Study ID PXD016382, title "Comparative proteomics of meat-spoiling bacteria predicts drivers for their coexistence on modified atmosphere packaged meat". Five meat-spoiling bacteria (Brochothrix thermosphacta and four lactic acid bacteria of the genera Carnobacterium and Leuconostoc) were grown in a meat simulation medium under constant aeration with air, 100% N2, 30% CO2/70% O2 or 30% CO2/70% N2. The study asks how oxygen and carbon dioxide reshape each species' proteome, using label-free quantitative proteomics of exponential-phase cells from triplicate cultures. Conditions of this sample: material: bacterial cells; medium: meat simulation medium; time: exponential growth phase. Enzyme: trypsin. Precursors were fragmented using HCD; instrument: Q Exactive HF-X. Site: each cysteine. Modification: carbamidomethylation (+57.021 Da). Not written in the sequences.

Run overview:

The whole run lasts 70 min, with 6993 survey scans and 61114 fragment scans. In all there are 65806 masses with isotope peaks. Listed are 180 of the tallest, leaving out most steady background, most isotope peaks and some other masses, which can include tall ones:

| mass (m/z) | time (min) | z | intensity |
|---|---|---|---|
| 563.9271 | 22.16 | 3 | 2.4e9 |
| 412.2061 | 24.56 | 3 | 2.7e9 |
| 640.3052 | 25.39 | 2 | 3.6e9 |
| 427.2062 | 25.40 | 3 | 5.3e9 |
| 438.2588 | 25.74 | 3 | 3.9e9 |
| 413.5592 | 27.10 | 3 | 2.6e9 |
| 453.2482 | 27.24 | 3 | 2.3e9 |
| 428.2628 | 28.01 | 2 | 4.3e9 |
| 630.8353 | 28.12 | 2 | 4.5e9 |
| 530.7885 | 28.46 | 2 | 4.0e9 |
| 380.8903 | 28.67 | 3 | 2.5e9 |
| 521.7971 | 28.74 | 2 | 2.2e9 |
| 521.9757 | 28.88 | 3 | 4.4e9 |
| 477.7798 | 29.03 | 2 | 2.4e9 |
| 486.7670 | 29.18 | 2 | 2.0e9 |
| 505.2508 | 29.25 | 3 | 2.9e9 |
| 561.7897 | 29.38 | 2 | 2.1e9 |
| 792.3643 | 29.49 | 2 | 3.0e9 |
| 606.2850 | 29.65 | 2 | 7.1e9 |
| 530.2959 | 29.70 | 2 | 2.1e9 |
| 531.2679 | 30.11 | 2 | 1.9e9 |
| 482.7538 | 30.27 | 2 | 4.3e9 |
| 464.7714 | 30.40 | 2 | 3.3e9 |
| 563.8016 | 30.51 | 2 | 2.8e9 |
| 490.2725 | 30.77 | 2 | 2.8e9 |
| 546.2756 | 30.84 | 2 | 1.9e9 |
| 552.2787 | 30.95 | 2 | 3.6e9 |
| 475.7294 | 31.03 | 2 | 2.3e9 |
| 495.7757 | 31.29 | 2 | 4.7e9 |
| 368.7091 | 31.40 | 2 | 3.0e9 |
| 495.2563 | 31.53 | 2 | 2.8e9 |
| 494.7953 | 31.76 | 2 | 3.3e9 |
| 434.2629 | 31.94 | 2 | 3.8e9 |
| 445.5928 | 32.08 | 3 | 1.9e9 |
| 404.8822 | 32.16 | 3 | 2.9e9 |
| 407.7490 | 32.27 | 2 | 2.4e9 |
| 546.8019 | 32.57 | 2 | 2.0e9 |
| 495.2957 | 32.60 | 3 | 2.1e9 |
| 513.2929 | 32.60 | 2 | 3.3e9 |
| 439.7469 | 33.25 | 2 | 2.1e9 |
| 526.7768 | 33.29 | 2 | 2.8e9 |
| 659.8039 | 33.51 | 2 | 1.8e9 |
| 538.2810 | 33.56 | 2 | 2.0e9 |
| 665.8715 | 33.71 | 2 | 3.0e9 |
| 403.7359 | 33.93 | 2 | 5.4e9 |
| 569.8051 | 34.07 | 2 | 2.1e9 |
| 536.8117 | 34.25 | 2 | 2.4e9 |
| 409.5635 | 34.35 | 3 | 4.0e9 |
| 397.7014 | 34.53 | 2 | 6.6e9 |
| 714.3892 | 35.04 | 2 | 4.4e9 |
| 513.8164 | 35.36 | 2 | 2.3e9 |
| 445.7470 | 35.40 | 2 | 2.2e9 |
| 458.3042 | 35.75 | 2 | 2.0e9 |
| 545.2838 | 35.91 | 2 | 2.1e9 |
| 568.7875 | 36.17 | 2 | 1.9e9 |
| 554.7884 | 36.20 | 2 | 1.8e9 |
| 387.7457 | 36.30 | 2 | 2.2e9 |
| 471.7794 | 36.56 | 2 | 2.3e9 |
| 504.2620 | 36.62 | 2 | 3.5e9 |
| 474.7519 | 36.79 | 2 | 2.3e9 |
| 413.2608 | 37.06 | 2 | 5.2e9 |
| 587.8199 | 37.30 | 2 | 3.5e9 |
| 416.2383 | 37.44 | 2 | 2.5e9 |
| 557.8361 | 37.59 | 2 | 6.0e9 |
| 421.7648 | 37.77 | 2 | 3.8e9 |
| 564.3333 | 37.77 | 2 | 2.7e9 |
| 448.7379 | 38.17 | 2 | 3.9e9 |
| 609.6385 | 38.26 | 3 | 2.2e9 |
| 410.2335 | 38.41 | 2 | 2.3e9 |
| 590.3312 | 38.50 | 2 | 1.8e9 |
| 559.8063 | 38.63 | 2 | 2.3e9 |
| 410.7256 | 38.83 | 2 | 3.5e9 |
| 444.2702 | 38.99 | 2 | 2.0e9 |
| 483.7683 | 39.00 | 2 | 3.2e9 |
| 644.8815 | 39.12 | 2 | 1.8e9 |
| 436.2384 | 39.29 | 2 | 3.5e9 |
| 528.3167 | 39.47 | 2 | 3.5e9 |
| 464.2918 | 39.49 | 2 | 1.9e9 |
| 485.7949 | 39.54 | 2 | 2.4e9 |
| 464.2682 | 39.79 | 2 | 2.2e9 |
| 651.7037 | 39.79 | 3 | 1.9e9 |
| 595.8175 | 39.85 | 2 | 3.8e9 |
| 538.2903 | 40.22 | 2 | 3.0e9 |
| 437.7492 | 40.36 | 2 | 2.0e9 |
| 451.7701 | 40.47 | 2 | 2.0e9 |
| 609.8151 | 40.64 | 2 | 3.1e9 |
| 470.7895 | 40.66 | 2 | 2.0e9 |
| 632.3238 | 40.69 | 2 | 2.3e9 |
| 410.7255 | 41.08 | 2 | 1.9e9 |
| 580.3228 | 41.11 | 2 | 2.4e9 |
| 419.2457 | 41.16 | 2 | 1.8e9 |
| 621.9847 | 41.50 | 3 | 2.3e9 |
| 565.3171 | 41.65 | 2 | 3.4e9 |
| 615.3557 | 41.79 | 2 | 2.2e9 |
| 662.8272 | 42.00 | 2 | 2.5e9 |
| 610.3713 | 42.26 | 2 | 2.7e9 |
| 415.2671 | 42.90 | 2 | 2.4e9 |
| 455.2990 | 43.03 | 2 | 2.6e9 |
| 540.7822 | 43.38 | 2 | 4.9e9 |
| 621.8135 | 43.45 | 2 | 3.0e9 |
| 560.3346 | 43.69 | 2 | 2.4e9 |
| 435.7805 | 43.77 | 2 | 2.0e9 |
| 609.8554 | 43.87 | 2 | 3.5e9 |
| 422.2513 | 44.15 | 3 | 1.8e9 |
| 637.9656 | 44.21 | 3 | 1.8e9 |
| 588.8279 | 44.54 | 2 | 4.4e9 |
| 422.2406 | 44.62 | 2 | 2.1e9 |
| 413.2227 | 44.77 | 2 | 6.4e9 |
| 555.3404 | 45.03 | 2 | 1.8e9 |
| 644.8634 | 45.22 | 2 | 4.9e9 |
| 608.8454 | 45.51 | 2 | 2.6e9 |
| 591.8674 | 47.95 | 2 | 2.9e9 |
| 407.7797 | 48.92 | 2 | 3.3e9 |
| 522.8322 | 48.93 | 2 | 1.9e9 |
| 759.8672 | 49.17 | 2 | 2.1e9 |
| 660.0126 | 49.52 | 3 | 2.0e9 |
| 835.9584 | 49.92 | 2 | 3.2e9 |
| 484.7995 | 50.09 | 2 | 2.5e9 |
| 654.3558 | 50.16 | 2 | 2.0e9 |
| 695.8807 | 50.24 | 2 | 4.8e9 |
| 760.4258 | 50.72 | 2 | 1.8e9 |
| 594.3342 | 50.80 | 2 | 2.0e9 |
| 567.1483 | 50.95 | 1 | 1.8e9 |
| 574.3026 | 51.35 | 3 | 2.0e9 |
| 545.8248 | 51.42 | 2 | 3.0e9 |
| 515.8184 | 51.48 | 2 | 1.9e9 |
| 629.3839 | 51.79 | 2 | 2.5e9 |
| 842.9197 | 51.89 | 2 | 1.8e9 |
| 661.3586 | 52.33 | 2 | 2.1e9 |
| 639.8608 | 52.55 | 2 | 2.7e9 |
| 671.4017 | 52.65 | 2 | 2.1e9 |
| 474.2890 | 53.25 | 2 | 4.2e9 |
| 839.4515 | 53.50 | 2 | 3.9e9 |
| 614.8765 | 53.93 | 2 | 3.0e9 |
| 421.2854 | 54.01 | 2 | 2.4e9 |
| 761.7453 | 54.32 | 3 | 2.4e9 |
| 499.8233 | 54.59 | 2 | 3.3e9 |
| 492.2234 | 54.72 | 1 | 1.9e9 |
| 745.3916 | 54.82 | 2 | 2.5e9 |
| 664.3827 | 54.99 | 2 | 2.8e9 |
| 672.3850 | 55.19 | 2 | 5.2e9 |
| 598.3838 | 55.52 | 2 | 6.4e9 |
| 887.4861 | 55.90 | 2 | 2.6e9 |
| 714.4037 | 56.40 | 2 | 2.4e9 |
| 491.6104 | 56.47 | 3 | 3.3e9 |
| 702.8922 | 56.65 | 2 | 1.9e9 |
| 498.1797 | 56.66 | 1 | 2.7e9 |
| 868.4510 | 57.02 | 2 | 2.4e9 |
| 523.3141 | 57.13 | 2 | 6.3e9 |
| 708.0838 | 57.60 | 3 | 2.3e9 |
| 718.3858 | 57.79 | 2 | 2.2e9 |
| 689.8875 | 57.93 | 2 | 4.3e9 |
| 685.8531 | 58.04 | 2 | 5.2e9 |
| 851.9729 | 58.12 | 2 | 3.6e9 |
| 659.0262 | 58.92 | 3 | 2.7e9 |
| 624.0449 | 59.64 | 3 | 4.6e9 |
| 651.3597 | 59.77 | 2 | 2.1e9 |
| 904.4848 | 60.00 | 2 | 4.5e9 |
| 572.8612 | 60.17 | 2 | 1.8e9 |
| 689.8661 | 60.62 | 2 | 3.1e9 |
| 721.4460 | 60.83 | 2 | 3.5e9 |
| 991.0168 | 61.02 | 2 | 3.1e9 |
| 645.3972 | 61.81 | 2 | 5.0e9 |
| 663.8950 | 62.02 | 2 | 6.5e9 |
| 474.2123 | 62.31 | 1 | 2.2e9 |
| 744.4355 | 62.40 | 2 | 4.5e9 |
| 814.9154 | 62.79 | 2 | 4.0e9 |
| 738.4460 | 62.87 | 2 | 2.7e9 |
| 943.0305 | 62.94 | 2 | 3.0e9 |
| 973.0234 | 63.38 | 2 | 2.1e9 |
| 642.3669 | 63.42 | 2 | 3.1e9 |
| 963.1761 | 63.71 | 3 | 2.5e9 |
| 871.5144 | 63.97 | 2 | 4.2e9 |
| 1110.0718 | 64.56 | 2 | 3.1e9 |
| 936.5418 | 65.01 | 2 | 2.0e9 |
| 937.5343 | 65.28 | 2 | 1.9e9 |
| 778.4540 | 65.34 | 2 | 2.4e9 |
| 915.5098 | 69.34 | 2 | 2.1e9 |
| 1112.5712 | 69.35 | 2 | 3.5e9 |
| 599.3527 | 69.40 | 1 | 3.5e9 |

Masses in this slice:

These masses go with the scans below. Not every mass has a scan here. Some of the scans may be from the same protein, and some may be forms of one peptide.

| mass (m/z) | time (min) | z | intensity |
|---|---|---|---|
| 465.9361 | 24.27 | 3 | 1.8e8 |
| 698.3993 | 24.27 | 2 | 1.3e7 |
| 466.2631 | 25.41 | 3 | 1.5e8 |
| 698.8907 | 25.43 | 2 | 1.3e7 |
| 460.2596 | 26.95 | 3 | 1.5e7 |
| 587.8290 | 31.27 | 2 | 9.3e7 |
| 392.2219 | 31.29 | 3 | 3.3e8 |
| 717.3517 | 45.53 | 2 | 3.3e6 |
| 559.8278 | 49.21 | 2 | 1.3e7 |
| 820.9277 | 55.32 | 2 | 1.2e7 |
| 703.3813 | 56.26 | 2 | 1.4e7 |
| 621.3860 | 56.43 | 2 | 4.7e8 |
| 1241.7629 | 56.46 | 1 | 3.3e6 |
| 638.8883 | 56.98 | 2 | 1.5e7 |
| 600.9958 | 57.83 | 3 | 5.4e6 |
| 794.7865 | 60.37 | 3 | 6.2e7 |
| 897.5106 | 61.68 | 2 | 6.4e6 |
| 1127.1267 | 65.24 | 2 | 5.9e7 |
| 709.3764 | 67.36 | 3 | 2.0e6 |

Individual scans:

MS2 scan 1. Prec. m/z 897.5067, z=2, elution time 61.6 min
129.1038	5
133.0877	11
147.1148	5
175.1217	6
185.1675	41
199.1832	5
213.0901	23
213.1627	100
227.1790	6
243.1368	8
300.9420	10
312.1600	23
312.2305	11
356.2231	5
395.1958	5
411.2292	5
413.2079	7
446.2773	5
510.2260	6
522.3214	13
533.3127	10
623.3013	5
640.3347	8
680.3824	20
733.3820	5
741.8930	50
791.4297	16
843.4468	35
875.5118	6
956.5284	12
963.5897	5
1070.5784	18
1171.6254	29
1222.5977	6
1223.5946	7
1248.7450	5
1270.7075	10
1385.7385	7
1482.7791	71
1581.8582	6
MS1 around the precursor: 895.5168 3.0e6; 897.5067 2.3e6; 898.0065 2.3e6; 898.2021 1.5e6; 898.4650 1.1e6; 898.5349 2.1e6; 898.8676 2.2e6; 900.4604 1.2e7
Plausible peptides:
1) VIVPDVTNLYFSSLAR (confidence 99%)
Protein: Catabolite control protein A (ccpA, A0A4R9CF12)
Peak annotations: y1 175.1217; a2 185.1675; int(PD) 213.0901; b2 213.1627; int(VPD) 312.1600; b3 312.2305; int(VPDV) 411.2292; int(PDVT) 413.2079; y4 446.2773; y5 533.3127; int(PDVTNL) 640.3347; y6 680.3824; y13-NH3++ 733.3820; y13++ 741.8930; y14++ 791.4297; y7 843.4468; y8 956.5284; y9 1070.5784; y10 1171.6254; y11 1270.7075; y12 1385.7385; y13 1482.7791; y14 1581.8582

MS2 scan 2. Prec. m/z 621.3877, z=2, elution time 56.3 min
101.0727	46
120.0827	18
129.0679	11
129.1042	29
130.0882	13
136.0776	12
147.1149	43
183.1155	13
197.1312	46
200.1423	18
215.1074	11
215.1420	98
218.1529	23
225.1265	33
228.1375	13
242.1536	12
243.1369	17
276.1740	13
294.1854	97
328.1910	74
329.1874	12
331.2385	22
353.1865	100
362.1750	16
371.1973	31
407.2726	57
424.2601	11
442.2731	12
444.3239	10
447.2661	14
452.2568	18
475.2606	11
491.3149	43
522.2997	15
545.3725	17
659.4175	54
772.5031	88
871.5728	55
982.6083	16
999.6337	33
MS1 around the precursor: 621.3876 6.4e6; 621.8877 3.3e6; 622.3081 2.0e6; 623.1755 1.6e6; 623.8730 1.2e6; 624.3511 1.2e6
Plausible peptides:
1) EIQVLNTLLAK (confidence 99%)
Protein: Catabolite control protein A (ccpA, A0A4R9CF12)
Peak annotations: immonium Q 101.0727; y1-H2O 129.1042; y1-NH3 130.0882; y1 147.1149; y2-H2O 200.1423; a2 215.1420; y2 218.1529; b2-H2O 225.1265; int(QV) 228.1375; int(IQ) 242.1536; b2 243.1369; int(LNT) 329.1874; y3 331.2385; b3-H2O 353.1865; b3 371.1973; int(LNTL) 442.2731; y4 444.3239; b4-H2O 452.2568; y9-H2O++ 491.3149; y5 545.3725; y6 659.4175; y7 772.5031; y8 871.5728; y9-NH3 982.6083; y9 999.6337

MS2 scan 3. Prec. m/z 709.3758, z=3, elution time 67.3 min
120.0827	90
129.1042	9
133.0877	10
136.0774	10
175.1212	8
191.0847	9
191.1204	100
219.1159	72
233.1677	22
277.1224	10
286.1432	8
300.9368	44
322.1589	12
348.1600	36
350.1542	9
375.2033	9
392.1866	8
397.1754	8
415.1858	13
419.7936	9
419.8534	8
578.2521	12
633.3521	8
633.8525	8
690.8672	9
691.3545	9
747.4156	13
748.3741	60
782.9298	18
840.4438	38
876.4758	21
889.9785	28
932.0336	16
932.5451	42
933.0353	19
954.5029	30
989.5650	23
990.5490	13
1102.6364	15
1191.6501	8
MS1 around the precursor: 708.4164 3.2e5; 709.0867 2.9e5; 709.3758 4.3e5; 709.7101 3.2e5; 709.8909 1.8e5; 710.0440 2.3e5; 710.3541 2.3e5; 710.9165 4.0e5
Plausible peptides:
1) AFEVDAIDYILKPFEAER (confidence 99%)
Protein: DNA-binding response regulator (CKN69_10150, A0A5F0MC35)
Peak annotations: immonium F 120.0827; immonium Y 136.0774; y1 175.1212; a2 191.1204; b2 219.1159; int(FE) 277.1224; int(VDA) 286.1432; b3 348.1600; y3 375.2033; int(IDY) 392.1866; int(EVDA) 415.1858; y10++ 633.3521; y10++ isotope 633.8525; y11++ 690.8672; y12++ 747.4156; y6 748.3741; y13++ 782.9298; y14++ 840.4438; y7 876.4758; y15++ 889.9785; y16++ 954.5029; y8 989.5650; y9 1102.6364

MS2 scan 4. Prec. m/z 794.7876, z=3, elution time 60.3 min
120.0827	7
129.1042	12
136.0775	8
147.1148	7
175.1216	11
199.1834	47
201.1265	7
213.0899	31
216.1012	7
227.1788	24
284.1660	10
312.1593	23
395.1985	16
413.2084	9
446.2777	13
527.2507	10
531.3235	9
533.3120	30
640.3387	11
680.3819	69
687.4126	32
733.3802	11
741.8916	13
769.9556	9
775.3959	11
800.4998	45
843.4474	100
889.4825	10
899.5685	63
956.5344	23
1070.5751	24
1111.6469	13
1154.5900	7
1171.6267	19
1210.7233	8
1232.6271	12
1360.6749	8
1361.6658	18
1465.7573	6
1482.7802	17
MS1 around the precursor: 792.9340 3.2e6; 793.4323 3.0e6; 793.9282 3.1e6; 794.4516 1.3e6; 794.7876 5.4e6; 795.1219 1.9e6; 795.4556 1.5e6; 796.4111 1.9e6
Plausible peptides:
1) KTTTVGVIVPDVTNLYFSSLAR picked at isotope +1 (confidence 99%)
Protein: Catabolite control protein A (ccpA, A0A4R9CF12)
Peak annotations: immonium F 120.0827; immonium Y 136.0775; y1 175.1216; int(TV) 201.1265; int(PD) 213.0899; int(TN) 216.1012; int(VPD) 312.1593; int(PDVT) 413.2084; y4 446.2777; int(PDVTN) 527.2507; b5 531.3235; y5 533.3120; int(PDVTNL) 640.3387; y6 680.3819; b7 687.4126; y13-NH3++ 733.3802; y13++ 741.8916; b15++ 769.9556; b8 800.4998; y7 843.4474; b9 899.5685; y8 956.5344; y9 1070.5751; b11 1111.6469; y10-NH3 1154.5900; y10 1171.6267; b12 1210.7233; y13-NH3 1465.7573; y13 1482.7802

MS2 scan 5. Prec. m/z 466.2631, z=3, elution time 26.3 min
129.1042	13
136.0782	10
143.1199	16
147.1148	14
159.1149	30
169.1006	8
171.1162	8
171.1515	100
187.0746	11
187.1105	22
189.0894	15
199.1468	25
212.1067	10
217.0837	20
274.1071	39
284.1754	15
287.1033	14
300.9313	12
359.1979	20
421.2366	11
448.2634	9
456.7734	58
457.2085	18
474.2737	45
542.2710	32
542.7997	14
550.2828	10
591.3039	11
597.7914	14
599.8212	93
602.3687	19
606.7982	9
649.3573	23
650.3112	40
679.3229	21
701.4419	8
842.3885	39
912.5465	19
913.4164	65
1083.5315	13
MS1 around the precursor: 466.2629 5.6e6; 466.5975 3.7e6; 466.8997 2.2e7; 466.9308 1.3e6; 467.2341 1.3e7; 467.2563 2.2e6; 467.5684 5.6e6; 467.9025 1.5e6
Plausible peptides:
1) VVNGN(deam)PNVKPTTR (confidence 85%)
2) VVN(deam)GNPNVKPTTR (confidence 10%)
These differ only in where the modification sits.
Protein: Catabolite control protein A (ccpA, A0A4R9CF12)
Peak annotations (best match): a2 171.1515; b2 199.1468; int(PN) 212.1067; int(NGN(deam)) 287.1033; y8-NH3++ 448.2634; y8++ 456.7734; y4 474.2737; y10++ 542.7997; y11-NH3++ 591.3039; y11++ 599.8212; y5 602.3687; y12++ 649.3573; y6 701.4419; y8 912.5465

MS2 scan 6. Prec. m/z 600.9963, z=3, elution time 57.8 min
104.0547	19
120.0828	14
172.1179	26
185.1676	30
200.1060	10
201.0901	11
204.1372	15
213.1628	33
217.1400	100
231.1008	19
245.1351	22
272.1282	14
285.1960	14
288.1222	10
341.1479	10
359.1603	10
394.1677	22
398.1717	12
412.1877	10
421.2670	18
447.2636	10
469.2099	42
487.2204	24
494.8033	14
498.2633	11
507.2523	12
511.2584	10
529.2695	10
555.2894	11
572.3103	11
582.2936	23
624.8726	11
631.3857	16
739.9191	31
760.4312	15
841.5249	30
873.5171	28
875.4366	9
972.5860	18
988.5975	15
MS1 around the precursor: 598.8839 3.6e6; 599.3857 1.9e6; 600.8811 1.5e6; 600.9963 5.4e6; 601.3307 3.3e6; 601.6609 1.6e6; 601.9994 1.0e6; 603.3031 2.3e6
Plausible peptides: no confident match

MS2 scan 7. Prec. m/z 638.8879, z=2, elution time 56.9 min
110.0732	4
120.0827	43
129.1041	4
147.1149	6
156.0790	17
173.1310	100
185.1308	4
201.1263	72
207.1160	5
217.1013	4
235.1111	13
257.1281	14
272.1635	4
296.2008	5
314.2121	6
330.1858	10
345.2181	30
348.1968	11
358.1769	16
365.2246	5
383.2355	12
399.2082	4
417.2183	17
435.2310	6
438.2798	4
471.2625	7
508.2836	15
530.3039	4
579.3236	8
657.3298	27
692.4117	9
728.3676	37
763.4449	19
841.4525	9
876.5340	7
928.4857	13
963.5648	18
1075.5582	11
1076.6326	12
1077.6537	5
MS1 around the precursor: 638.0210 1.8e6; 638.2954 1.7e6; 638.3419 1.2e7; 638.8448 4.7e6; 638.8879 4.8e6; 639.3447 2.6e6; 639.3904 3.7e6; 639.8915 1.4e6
Plausible peptides:
1) SIISIALAYPTK (confidence 99%)
Protein: tRNA epoxyqueuosine(34) reductase QueG (queG, A0A7Z8CY23)
Peak annotations: y1-H2O 129.1041; y1 147.1149; a2 173.1310; int(IA) 185.1308; b2 201.1263; int(AY-CO) 207.1160; int(AY) 235.1111; int(SIA) 272.1635; b3-H2O 296.2008; b3 314.2121; y3 345.2181; int(LAY) 348.1968; b4-H2O 383.2355; y4 508.2836; y5 579.3236; y6 692.4117; y7 763.4449; y8 876.5340; y9 963.5648

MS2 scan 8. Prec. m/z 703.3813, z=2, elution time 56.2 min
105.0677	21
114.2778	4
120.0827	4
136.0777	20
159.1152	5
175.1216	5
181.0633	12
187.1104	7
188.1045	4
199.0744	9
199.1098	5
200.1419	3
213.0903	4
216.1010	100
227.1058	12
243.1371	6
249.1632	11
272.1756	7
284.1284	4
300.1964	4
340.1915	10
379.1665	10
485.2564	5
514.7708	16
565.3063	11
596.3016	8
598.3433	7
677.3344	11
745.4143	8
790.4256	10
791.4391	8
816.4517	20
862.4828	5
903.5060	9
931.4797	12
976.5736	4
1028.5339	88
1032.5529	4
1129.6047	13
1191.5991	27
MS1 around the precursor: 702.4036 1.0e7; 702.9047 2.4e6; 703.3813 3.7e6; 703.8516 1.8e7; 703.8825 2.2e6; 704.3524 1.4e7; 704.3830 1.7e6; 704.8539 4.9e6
Plausible peptides:
1) IYPELIFEEPR (confidence 99%)
Protein: tRNA epoxyqueuosine(34) reductase QueG (queG, A0A7Z8CY23)
Peak annotations: immonium F 120.0827; immonium Y 136.0777; y1 175.1216; a2 249.1632; y2 272.1756; y9++ 565.3063; y5 677.3344; y6 790.4256; y7 903.5060; y8 1032.5529; y9 1129.6047
Another precursor seems to contribute: SQYPDAFLFYR (2+, m/z 703.85): b2 216.1010; b3 379.1665; y3 485.2564; y4 598.3433; y5 745.4143; y6 816.4517; y7 931.4797; y8 1028.5339; y9 1191.5991

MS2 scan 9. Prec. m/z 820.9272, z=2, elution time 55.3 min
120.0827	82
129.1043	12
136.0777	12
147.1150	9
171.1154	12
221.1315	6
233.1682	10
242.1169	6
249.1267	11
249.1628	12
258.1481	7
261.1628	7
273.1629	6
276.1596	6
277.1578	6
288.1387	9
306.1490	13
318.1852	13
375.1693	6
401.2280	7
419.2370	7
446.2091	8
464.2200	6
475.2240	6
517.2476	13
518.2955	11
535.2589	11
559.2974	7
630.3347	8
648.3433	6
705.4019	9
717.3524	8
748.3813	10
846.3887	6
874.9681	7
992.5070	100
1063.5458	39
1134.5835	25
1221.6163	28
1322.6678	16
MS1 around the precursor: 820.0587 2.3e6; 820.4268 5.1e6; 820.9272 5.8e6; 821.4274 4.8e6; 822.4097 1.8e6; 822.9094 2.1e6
Plausible peptides:
1) IGFTSAAPFTELEEK picked at isotope +1 (confidence 99%)
Protein: tRNA epoxyqueuosine(34) reductase QueG (queG, A0A7Z8CY23)
Peak annotations: immonium F 120.0827; y1-H2O 129.1043; y1 147.1150; b2 171.1154; int(FT-CO) 221.1315; int(FT) 249.1267; y2-H2O 258.1481; y2 276.1596; int(GFT-H2O) 288.1387; int(GFT) 306.1490; b3 318.1852; b4-H2O 401.2280; b4 419.2370; int(PFTE) 475.2240; b6-H2O 559.2974; b7-H2O 630.3347; b7 648.3433; int(PFTELE) 717.3524; y6 748.3813; y8 992.5070; y9 1063.5458; y10 1134.5835; y11 1221.6163; y12 1322.6678

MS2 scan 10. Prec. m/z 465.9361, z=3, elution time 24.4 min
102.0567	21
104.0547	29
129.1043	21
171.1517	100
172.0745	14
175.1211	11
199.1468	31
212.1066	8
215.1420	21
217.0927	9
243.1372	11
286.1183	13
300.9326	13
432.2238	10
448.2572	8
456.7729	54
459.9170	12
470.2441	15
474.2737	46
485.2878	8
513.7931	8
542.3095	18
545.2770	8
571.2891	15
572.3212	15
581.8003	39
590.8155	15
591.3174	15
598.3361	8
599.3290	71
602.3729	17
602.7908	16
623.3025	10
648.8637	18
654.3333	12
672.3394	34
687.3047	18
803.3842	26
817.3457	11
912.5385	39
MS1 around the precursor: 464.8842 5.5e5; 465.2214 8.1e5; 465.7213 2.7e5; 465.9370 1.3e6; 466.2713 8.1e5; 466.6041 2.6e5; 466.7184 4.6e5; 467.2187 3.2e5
Relative to scan 5, this peptide measures about 0.98 Da lighter. Shared peaks include scan 5's b2, y4, y5, y8 and y8++. Shifted by that mass, divided by the ion's charge: that scan's y10++ to 542.3095, y11++ to 599.3290, y12++ to 648.8637.
Plausible peptides:
1) VVNGNPNVKPTTR (confidence 99%)
Protein: Catabolite control protein A (ccpA, A0A4R9CF12)
Peak annotations: a2 171.1517; int(NG) 172.0745; y1 175.1211; b2 199.1468; int(NP) 212.1066; int(NGN) 286.1183; y8-NH3++ 448.2572; y8++ 456.7729; y4 474.2737; y9++ 513.7931; y10++ 542.3095; y11-NH3++ 590.8155; y11-NH3++ isotope 591.3174; y11++ 599.3290; y5 602.3729; y12++ 648.8637; y8 912.5385

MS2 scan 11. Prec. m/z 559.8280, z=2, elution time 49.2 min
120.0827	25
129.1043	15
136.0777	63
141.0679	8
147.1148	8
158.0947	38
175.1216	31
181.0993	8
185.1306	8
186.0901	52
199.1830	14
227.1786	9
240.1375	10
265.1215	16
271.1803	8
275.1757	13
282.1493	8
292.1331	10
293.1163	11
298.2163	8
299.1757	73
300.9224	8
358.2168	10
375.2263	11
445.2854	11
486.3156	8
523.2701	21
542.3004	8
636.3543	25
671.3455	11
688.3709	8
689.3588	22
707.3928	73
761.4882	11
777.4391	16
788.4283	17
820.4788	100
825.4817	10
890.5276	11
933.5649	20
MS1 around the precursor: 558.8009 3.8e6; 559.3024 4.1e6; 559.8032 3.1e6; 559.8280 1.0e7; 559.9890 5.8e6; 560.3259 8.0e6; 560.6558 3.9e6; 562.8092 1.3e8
Plausible peptides:
1) NAIIALANYR (confidence 99%)
Protein: tRNA epoxyqueuosine(34) reductase QueG (queG, A0A7Z8CY23)
Peak annotations: immonium Y 136.0777; a2 158.0947; y1 175.1216; int(AI) 185.1306; b2 186.0901; int(II-CO) 199.1830; int(II) 227.1786; a3 271.1803; b3-NH3 282.1493; int(AII) 298.2163; b3 299.1757; y4 523.2701; y5 636.3543; y6 707.3928; y7 820.4788; y8 933.5649

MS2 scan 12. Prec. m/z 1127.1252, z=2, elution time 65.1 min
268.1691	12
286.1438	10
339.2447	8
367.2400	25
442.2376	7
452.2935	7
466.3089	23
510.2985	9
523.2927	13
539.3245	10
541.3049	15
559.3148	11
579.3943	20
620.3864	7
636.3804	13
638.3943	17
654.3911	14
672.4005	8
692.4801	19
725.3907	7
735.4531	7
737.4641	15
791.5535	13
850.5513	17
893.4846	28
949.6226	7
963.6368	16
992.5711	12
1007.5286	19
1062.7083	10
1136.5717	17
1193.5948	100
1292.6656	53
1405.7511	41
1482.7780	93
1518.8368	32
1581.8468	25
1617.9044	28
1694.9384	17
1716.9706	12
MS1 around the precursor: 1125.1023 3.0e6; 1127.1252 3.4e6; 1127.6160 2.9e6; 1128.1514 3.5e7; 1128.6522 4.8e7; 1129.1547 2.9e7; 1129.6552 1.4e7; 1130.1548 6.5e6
Compared with scan 1, the neutral mass is about 459.24 Da heavier. Shared peaks include that scan's y13 and y14. Shifted by that mass: scan 1's b2 to 672.4005 (b7 here).
Plausible peptides:
1) TTTVGVIVPDVTNLYFSSLAR (confidence 60%)
2) anything else (confidence 40%)
Protein: Catabolite control protein A (ccpA, A0A4R9CF12), if the peptide is right
Peak annotations: b3-H2O 286.1438; b5-H2O 442.2376; b6-H2O 541.3049; b6 559.3148; b7-H2O 654.3911; b7 672.4005; y13 1482.7780; y14 1581.8468; y15 1694.9384

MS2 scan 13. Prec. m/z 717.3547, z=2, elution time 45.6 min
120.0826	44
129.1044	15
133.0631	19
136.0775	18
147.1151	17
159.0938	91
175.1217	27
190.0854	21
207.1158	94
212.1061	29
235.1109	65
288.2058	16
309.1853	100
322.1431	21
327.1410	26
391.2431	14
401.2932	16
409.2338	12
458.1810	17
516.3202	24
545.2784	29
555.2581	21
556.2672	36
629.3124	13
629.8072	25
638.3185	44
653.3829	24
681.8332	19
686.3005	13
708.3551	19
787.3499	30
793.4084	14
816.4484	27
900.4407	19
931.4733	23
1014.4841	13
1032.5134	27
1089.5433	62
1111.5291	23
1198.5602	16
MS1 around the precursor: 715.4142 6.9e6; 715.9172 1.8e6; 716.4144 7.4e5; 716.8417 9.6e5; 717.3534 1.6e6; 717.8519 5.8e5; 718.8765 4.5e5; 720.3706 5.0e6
Plausible peptides:
1) ASWGTDYHDILR (confidence 99%)
Protein: tRNA epoxyqueuosine(34) reductase QueG (queG, A0A7Z8CY23)
Peak annotations: immonium Y 136.0775; immonium W 159.0938; y1 175.1217; y2 288.2058; y3 401.2932; y4 516.3202; y9++ 545.2784; y10-H2O++ 629.3124; y10-NH3++ 629.8072; y10++ 638.3185; y5 653.3829; y11++ 681.8332; prec-H2O++ 708.3551; y6 816.4484; y7 931.4733; y8 1032.5134; y9 1089.5433

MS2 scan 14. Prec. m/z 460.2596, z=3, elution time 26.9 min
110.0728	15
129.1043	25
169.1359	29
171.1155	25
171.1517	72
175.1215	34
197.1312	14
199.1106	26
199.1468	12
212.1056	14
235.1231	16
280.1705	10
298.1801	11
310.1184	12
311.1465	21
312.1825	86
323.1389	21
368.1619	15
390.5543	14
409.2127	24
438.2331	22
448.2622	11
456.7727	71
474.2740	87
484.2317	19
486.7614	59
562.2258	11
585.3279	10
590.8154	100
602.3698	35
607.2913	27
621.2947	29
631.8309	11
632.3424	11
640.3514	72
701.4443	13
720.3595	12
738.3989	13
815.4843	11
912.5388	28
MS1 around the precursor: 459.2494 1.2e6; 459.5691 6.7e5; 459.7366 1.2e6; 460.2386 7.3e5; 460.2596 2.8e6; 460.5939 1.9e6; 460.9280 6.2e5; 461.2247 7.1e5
Plausible peptides:
1) VVN(-nh3)GNPNVKPTTR (confidence 35%)
2) VVNGN(-nh3)PNVKPTTR (confidence 35%)
3) anything else (confidence 30%)
These differ only in where the modification sits.
Protein: Catabolite control protein A (ccpA, A0A4R9CF12), if the peptide is right
Peak annotations (best match): int(PT-CO) 171.1155; a2 171.1517; y1 175.1215; int(PT) 199.1106; b2 199.1468; int(NP) 212.1056; int(VN(-nh3)GN) 368.1619; y8-NH3++ 448.2622; y8++ 456.7727; y4 474.2740; y11++ 590.8154; y5 602.3698; y12-NH3++ 631.8309; y12++ 640.3514; y6 701.4443; y7 815.4843; y8 912.5388

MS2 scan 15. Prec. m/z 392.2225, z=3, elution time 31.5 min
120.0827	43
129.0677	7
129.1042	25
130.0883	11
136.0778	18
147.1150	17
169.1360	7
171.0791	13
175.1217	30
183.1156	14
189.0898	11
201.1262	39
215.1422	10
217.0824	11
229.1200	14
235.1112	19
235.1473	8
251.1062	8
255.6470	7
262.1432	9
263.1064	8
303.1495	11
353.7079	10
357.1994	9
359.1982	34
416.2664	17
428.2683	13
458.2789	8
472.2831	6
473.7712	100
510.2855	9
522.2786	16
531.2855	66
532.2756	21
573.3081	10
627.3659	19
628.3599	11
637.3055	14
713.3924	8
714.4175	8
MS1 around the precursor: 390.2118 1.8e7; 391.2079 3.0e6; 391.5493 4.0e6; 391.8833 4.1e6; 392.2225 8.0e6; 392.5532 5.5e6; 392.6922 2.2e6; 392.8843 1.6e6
Plausible peptides:
1) LDYRPNAVAR (confidence 99%)
Protein: Catabolite control protein A (ccpA, A0A4R9CF12)
Peak annotations: immonium Y 136.0778; y1 175.1217; a2 201.1262; b2 229.1200; y4 416.2664; y8++ 473.7712; y9-H2O++ 522.2786; y9++ 531.2855; y6 627.3659

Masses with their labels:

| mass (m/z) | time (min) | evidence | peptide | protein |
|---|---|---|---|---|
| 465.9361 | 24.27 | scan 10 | VVNGNPNVKPTTR | ccpA |
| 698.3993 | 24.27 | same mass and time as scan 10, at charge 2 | VVNGNPNVKPTTR | ccpA |
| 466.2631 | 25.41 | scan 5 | VVNGN(deam)PNVKPTTR (site uncertain) | ccpA |
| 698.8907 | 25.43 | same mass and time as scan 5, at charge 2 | VVNGN(deam)PNVKPTTR (site uncertain) | ccpA |
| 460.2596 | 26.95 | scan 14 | VVN(-nh3)GNPNVKPTTR (only a guess) | ccpA, if the peptide is right |
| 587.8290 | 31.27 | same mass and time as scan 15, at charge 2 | LDYRPNAVAR | ccpA |
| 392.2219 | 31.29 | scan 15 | LDYRPNAVAR | ccpA |
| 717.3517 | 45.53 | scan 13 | ASWGTDYHDILR | queG |
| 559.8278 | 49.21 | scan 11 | NAIIALANYR | queG |
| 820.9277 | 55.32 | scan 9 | IGFTSAAPFTELEEK picked at isotope +1 | queG |
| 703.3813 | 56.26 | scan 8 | IYPELIFEEPR | queG |
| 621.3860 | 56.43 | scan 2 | EIQVLNTLLAK | ccpA |
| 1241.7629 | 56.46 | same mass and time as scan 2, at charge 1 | EIQVLNTLLAK | ccpA |
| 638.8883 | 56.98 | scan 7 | SIISIALAYPTK | queG |
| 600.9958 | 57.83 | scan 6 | unlabelled | - |
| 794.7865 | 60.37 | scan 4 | KTTTVGVIVPDVTNLYFSSLAR picked at isotope +1 | ccpA |
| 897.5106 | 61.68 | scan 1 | VIVPDVTNLYFSSLAR | ccpA |
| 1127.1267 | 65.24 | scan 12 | TTTVGVIVPDVTNLYFSSLAR (uncertain) | ccpA, if the peptide is right |
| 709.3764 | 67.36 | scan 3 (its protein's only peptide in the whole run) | AFEVDAIDYILKPFEAER | DNA-binding response regulator (A0A5F0MC35) (rests on one peptide) |

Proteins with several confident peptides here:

- Scans 1, 2, 4, 5, 10 and 15: 5 peptides of Catabolite control protein A (ccpA, A0A4R9CF12). These scans cover residues 25-37, 47-56, 62-83 and 108-118 of its 334 residues. Scans 12 and 14 may belong here too.
- Scans 7, 8, 9, 11 and 13: 5 peptides of tRNA epoxyqueuosine(34) reductase QueG (queG, A0A7Z8CY23). These scans cover residues 31-45, 67-89, 108-119 and 312-321 of its 389 residues.